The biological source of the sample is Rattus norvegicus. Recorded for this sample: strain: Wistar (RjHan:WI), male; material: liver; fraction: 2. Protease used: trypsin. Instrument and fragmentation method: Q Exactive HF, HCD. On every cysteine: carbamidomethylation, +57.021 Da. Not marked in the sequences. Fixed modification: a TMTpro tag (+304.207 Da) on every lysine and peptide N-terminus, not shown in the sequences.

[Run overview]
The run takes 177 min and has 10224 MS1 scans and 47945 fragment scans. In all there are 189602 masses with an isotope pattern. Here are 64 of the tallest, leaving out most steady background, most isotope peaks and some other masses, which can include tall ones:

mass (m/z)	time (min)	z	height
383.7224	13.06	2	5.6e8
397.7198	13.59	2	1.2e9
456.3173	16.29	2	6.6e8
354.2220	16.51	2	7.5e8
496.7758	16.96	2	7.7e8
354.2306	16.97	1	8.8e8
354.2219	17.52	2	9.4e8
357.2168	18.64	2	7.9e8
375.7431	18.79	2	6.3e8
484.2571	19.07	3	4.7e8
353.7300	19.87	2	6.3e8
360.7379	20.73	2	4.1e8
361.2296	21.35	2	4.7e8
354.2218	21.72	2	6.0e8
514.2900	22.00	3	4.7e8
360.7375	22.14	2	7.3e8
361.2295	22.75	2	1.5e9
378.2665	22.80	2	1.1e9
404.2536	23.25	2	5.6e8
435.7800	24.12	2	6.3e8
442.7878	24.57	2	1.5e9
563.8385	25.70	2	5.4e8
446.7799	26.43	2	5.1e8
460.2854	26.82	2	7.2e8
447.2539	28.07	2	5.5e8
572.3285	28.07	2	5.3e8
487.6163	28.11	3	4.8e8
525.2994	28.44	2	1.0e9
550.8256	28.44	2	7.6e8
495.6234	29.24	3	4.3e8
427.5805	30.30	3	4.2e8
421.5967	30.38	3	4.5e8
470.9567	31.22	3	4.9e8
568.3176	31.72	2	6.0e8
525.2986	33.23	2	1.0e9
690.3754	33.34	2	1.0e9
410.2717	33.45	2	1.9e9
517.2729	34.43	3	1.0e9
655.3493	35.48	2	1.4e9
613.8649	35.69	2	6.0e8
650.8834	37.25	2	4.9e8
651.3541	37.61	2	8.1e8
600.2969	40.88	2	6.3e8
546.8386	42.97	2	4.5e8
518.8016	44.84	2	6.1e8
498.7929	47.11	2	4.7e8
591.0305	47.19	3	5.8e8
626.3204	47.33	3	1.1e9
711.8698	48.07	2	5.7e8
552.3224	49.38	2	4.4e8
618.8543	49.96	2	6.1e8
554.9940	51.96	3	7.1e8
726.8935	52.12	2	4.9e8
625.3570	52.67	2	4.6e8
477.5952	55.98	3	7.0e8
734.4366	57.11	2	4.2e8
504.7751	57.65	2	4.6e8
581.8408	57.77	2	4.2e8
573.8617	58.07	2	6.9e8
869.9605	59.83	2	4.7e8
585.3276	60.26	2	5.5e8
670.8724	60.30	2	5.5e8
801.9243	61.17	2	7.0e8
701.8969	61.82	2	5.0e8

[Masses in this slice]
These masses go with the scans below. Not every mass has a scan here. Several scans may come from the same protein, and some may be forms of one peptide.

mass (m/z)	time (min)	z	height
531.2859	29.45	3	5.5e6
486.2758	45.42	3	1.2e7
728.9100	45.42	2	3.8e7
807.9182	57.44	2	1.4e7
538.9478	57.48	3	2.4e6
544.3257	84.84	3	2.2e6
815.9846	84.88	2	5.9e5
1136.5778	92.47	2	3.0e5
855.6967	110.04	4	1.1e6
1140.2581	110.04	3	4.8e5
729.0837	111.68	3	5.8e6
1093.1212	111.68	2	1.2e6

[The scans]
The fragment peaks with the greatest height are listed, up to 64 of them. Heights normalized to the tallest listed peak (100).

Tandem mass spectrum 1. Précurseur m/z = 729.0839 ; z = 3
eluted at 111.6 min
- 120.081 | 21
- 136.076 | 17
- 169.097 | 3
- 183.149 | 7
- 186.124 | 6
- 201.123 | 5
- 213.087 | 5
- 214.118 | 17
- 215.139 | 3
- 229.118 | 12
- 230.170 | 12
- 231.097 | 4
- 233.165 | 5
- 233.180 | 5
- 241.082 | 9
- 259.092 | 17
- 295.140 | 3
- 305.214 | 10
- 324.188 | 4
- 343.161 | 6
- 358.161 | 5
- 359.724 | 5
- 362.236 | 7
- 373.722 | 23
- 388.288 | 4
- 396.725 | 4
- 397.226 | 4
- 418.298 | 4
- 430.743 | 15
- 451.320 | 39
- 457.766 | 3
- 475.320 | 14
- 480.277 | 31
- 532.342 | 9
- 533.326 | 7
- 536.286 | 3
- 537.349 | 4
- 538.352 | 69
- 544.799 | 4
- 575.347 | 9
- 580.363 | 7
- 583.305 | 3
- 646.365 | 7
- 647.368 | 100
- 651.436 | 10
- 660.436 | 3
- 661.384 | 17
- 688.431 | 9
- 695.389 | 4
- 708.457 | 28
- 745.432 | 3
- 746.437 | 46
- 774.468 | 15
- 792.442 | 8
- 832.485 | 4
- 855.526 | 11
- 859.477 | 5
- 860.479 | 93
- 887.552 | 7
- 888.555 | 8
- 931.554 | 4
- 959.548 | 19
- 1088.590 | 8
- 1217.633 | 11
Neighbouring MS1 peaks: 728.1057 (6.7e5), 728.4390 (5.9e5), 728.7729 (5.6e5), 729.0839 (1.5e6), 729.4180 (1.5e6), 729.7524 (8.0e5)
Proposed sequence: GLGDVNVEELFGISK (0.99)
Assigned peaks: 647.368 b4 | 860.479 b6 | 538.352 y2 | 746.437 b5 | 451.320 y1 | 708.457 y4 | 120.081 F immonium | 959.548 b7 | 214.118 int. VN | 259.092 int. EE | 475.320 b2 | 229.118 int. VE | 1217.633 b9 | 855.526 y5 | 651.436 y3 | 305.214 tag ion | 241.082 int. EE-H2O | 532.342 b3 | 1088.590 b8 | 362.236 b1 | 186.124 int. VN-CO | 343.161 int. NVE | 358.161 int. VEE | 201.123 int. IS | 832.485 a6 | 231.097 int. EE-CO | 931.554 a7

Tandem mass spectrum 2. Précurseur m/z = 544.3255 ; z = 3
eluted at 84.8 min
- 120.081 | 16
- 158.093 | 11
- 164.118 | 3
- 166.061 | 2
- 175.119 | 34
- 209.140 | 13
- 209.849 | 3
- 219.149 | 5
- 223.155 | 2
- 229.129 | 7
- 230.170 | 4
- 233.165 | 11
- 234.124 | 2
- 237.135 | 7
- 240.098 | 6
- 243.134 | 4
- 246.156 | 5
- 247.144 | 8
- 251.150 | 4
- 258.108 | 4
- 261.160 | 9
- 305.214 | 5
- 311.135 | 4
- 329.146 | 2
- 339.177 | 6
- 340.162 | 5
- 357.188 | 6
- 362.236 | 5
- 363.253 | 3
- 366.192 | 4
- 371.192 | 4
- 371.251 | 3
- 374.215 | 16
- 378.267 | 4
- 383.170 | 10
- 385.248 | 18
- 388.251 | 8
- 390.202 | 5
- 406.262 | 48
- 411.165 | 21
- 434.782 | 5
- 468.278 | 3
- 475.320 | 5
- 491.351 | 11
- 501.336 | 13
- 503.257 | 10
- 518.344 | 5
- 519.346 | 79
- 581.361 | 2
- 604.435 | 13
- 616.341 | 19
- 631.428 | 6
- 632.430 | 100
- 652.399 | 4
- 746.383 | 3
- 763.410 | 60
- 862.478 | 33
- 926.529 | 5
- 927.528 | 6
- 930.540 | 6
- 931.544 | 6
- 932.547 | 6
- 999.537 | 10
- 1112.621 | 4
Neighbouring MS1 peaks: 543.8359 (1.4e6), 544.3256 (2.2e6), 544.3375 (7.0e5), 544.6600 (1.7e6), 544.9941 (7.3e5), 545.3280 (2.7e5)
Proposed sequence: TILHVFLEQAR (0.99)
Assigned peaks: 632.430 b3 | 519.346 b2 | 763.410 y6 | 406.262 b1 | 175.119 y1 | 862.478 y7 | 616.341 y5 | 385.248 b4++ | 374.215 y3 | 120.081 F immonium | 501.336 b2-H2O | 604.435 a3 | 209.140 int. HV-CO | 491.351 a2 | 158.093 y1-NH3 | 233.165 int. FL-CO | 503.257 y4 | 999.537 y8 | 261.160 int. FL | 247.144 int. VF | 229.129 y2-NH3 | 237.135 int. HV | 240.098 int. EQ-H2O | 357.188 y3-NH3 | 219.149 int. VF-CO | 390.202 int. FLE | 305.214 tag ion | 434.782 b5++ | 246.156 y2 | 258.108 int. EQ | 371.192 int. LEQ | 251.150 int. LH | 243.134 int. LE | 378.267 a1 | 311.135 int. EQA-H2O | 1112.621 y9 | 746.383 y6-NH3 | 223.155 int. LH-CO | 329.146 int. EQA

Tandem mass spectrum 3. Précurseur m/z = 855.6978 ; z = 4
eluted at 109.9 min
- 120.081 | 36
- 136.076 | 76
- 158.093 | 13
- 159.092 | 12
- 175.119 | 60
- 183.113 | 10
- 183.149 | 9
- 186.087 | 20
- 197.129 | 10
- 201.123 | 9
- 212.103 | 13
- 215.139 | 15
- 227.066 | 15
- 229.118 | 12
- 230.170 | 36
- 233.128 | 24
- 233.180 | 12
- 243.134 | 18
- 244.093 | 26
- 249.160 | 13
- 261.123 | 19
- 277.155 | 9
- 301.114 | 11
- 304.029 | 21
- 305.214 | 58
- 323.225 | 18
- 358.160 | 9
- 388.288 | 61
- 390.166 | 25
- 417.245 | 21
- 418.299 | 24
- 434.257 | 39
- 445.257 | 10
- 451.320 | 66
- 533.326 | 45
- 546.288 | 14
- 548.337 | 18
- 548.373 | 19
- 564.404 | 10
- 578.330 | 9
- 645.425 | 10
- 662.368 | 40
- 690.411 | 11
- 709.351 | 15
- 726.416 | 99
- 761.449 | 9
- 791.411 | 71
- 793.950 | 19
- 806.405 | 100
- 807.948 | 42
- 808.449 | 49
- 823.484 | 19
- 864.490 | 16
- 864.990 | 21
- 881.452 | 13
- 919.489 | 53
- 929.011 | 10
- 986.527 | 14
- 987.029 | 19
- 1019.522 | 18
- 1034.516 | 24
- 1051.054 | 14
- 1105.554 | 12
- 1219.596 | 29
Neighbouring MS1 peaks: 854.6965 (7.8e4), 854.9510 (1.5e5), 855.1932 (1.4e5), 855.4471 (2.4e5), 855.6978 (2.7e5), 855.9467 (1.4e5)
Proposed sequence: EVEEIDKYLEDQVNADLPYEIER at M+2 (0.98)
Assigned peaks: 806.405 y6 | 726.416 b7++ | 136.076 Y immonium | 791.411 b4 | 175.119 y1 | 305.214 tag ion | 919.489 y7 | 808.449 b8++ 13C | 533.326 b2 | 807.948 b8++ | 662.368 b3 | 434.257 b1 | 1219.596 y10 | 244.093 int. DQ | 390.166 int. PYE | 233.128 int. PY-CO | 1034.516 y8 | 864.990 b9++ 13C | 417.245 y3 | 186.087 int. NA | 261.123 int. PY | 987.029 b11++ 13C | 243.134 int. EI | 548.337 int. DK | 1019.522 b6 | 864.490 b9++ | 709.351 y5 | 215.139 int. EI-CO | 986.527 b11++ | 546.288 y4 | 158.093 y1-NH3 | 249.160 int. YL-CO | 229.118 int. VE | 1105.554 y9 | 301.114 int. NAD | 929.011 b10++ | 201.123 int. VE-CO | 358.160 int. VEE | 277.155 int. YL

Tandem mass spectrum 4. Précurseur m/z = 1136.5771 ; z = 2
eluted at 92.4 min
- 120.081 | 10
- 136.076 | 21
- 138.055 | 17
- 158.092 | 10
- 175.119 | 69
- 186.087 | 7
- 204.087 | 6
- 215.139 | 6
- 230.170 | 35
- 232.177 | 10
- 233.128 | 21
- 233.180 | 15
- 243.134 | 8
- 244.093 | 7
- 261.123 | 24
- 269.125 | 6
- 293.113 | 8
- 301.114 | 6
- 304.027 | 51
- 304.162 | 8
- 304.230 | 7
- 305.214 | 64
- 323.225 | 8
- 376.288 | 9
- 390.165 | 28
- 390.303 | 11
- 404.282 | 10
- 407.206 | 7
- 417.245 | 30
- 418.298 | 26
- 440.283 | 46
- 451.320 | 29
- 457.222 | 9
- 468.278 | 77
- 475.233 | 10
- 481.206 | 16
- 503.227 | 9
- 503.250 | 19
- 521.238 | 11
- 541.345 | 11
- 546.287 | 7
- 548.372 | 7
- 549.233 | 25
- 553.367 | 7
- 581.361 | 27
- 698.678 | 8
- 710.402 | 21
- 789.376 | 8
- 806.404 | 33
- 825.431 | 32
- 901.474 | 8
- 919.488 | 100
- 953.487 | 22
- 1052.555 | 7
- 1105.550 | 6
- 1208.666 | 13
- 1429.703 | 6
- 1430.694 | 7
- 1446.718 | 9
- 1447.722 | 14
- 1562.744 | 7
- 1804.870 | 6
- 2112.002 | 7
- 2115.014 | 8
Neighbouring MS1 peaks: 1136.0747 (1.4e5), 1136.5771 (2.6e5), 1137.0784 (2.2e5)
Proposed sequence: YLEDQVNADLPYEIER at M+1 (0.90) / YLEDQVN(deam)ADLPYEIER (0.10)
Assigned peaks for the first candidate: 919.488 y7 | 468.278 b1 | 175.119 y1 | 305.214 tag ion | 440.283 a1 | 806.404 y6 | 825.431 b4 | 417.245 y3 | 390.165 int. PYE | 581.361 b2 | 261.123 int. PY | 953.487 b5 | 233.128 int. PY-CO | 136.076 Y immonium | 710.402 b3 | 503.250 int. LPYE | 1447.722 y12 13C | 158.092 y1-NH3 | 1446.718 y12 | 304.162 y2 | 293.113 int. YE | 243.134 int. LE | 901.474 y7-H2O | 789.376 y6-NH3 | 546.287 y4 | 1052.555 b6 | 1430.694 y12-NH3 13C | 244.093 int. DQ | 186.087 int. NA | 553.367 a2 | 1429.703 y12-NH3 | 301.114 int. NAD | 215.139 int. LE-CO | 1105.550 y9

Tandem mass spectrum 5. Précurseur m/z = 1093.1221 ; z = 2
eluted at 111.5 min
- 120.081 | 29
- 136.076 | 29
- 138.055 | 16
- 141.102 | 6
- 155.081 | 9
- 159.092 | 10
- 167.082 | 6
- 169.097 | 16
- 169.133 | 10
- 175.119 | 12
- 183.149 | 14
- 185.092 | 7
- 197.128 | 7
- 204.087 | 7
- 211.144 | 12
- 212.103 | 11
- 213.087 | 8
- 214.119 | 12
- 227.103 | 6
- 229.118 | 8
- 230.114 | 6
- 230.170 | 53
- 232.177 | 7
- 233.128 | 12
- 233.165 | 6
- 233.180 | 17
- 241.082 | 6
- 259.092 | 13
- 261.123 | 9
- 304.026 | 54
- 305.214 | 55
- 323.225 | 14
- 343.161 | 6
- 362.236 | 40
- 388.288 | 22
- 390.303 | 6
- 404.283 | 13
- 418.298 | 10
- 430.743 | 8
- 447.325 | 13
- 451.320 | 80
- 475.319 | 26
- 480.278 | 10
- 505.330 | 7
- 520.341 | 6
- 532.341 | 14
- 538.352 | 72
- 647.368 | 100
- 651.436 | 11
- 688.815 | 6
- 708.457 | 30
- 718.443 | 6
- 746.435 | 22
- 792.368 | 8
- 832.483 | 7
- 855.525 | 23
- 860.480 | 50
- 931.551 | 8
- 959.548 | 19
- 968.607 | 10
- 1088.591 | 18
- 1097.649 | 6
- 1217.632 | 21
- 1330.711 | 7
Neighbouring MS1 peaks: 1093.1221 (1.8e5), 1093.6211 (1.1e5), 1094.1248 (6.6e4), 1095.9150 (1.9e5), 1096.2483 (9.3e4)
Same neutral mass as scan 1, at another charge and at about the same time. The peaks in common include that scan's b7, b8, b9, y1, y2, y3, y4 and y5.
Proposed sequence: GLGDVNVEELFGISK (0.99)
Assigned peaks: 647.368 b4 | 451.320 y1 | 538.352 y2 | 305.214 tag ion | 860.480 b6 | 362.236 b1 | 708.457 y4 | 120.081 F immonium | 475.319 b2 | 855.525 y5 | 746.435 b5 | 1217.632 b9 | 959.548 b7 | 1088.591 b8 | 532.341 b3 | 259.092 int. EE | 447.325 a2 | 214.119 int. VN | 651.436 y3 | 968.607 y6 | 229.118 int. VE | 931.551 a7 | 832.483 a6 | 1330.711 b10 | 1097.649 y7 | 718.443 a5 | 343.161 int. NVE | 241.082 int. EE-H2O | 520.341 y2-H2O

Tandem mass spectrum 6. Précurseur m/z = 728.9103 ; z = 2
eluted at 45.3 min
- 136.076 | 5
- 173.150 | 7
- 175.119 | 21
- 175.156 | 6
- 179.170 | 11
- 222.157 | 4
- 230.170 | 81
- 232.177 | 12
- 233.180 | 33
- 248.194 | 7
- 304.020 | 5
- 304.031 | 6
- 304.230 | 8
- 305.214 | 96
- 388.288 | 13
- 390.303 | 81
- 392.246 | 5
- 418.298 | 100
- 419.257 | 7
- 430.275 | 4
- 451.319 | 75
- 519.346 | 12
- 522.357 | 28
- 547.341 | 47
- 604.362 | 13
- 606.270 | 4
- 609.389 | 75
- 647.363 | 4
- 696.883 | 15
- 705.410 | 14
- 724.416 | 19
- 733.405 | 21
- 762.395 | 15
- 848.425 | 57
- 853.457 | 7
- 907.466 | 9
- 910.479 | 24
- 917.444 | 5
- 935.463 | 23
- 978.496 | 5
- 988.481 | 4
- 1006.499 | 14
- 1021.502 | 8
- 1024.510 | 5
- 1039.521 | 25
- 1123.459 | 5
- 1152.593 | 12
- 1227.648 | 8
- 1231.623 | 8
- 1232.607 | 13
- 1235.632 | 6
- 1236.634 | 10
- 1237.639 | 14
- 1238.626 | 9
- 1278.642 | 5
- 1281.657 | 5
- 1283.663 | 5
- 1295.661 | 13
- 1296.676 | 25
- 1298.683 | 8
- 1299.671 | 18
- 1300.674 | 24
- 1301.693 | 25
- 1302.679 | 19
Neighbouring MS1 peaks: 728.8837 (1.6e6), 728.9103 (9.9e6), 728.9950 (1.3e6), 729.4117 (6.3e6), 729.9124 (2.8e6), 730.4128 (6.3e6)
Proposed sequence: IEGEDSAK (0.99)
Assigned peaks: 418.298 b1 | 305.214 tag ion | 390.303 a1 | 609.389 y3 | 451.319 y1 | 848.425 b5 | 547.341 b2 | 522.357 y2 | 1039.521 y7 | 910.479 y6 | 935.463 b6 | 733.405 b4 | 724.416 y4 | 1006.499 b7 | 705.410 a4 | 604.362 b3 | 519.346 a2 | 907.466 a6 | 1021.502 y7-H2O | 853.457 y5 | 988.481 b7-H2O

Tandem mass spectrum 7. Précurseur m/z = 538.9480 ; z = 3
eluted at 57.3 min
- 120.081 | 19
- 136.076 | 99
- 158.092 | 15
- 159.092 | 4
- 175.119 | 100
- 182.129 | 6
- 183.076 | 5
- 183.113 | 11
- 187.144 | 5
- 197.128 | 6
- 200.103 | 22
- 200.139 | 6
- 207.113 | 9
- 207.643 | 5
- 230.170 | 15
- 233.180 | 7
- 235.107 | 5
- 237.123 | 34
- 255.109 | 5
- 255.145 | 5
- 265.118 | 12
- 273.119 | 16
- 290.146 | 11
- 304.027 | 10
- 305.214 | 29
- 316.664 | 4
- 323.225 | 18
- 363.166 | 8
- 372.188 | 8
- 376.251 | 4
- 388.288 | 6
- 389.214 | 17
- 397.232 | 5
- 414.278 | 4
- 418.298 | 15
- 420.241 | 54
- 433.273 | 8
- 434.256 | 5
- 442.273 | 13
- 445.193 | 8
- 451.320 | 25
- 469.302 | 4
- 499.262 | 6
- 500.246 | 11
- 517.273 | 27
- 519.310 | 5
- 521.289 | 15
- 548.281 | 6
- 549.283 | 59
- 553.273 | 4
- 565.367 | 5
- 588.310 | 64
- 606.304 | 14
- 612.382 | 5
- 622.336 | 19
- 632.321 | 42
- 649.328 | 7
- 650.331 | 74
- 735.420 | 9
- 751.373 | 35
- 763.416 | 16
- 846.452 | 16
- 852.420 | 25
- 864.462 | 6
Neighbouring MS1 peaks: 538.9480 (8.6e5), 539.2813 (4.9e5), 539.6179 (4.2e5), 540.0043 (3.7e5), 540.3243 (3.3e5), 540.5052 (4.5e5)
Proposed sequence: DETLTYAQVDR (0.99)
Assigned peaks: 175.119 y1 | 136.076 Y immonium | 650.331 b3 | 588.310 y5 | 549.283 b2 | 420.241 b1 | 632.321 b3-H2O | 751.373 y6 | 237.123 int. TY-CO | 305.214 tag ion | 517.273 y4 | 852.420 y7 | 200.103 int. AQ | 622.336 a3 | 389.214 y3 | 763.416 b4 | 846.452 b5-H2O | 273.119 y2-NH3 | 521.289 a2 | 158.092 y1-NH3 | 265.118 int. TY | 500.246 y4-NH3 | 290.146 y2 | 207.113 int. YA-CO | 735.420 a4 | 372.188 y3-NH3 | 363.166 int. YAQ | 864.462 b5 | 499.262 y4-H2O | 235.107 int. YA

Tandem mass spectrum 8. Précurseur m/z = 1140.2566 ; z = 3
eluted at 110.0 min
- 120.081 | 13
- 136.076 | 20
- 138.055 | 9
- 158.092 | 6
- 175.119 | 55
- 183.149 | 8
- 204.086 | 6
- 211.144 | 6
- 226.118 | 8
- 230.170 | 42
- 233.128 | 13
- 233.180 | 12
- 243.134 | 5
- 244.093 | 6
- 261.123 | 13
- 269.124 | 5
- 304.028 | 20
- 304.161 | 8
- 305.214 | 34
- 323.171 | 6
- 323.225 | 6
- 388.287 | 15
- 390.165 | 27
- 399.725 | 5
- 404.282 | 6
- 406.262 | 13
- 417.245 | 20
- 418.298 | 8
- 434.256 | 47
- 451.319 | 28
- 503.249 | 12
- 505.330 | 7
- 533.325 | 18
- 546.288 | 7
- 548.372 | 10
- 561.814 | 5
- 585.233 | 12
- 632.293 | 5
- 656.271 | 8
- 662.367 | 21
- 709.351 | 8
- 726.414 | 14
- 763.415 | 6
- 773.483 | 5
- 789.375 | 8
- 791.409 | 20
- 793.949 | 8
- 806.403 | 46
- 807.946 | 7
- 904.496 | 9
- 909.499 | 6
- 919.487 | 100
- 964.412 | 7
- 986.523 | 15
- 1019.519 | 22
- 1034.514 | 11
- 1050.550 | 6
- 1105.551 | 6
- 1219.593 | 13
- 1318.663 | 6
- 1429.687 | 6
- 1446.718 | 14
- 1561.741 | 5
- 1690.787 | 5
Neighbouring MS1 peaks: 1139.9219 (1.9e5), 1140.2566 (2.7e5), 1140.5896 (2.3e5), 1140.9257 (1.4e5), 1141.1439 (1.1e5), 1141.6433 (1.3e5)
Proposed sequence: EVEEIDKYLEDQVNADLPYEIER at M+1 (0.99)
Assigned peaks: 919.487 y7 | 175.119 y1 | 434.256 b1 | 806.403 y6 | 305.214 tag ion | 390.165 int. PYE | 1019.519 b6 | 662.367 b3 | 136.076 Y immonium | 791.409 b4 | 417.245 y3 | 533.325 b2 | 986.523 b11++ | 1446.718 y12 | 726.414 b7++ | 233.128 int. PY-CO | 261.123 int. PY | 1219.593 y10 | 406.262 a1 | 503.249 int. LPYE | 1034.514 y8 | 904.496 b5 | 789.375 y6-NH3 | 183.149 int. LP-CO | 709.351 y5 | 304.161 y2 | 505.330 a2 | 807.946 b8++ | 546.288 y4 | 158.092 y1-NH3 | 211.144 int. LP | 1429.687 y12-NH3 | 1105.551 y9 | 244.093 int. DQ | 763.415 a4 | 1318.663 y11 | 1050.550 b12++ | 243.134 int. EI | 632.293 int. PYEIE | 1690.787 y14 | 1561.741 y13

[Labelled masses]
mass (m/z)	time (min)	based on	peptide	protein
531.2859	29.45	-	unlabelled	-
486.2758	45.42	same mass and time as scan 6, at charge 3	IEGEDSAK	Pck1
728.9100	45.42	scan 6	IEGEDSAK	Pck1
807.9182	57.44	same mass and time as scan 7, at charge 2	DETLTYAQVDR	Slc27a2
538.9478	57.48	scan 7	DETLTYAQVDR	Slc27a2
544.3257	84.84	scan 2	TILHVFLEQAR	Slc27a2
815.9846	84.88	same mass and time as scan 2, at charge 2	TILHVFLEQAR	Slc27a2
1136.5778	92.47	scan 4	YLEDQVNADLPYEIER at M+1	Pck1
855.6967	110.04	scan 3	EVEEIDKYLEDQVNADLPYEIER at M+2	Pck1
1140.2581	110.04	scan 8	EVEEIDKYLEDQVNADLPYEIER at M+1	Pck1
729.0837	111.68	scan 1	GLGDVNVEELFGISK	Pck1
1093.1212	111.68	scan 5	GLGDVNVEELFGISK	Pck1

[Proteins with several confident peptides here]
- Scans 1, 3, 4, 5, 6 and 8: 4 peptides of Phosphoenolpyruvate carboxykinase, cytosolic [GTP] (Pck1, P07379). These scans cover residues 544-551, 568-582 and 588-610 of its 622 residues.
- Scans 2 and 7: 2 peptides of Long-chain fatty acid transport protein 2 (Slc27a2, P97524). These scans cover residues 54-64 and 76-86 of its 620 residues.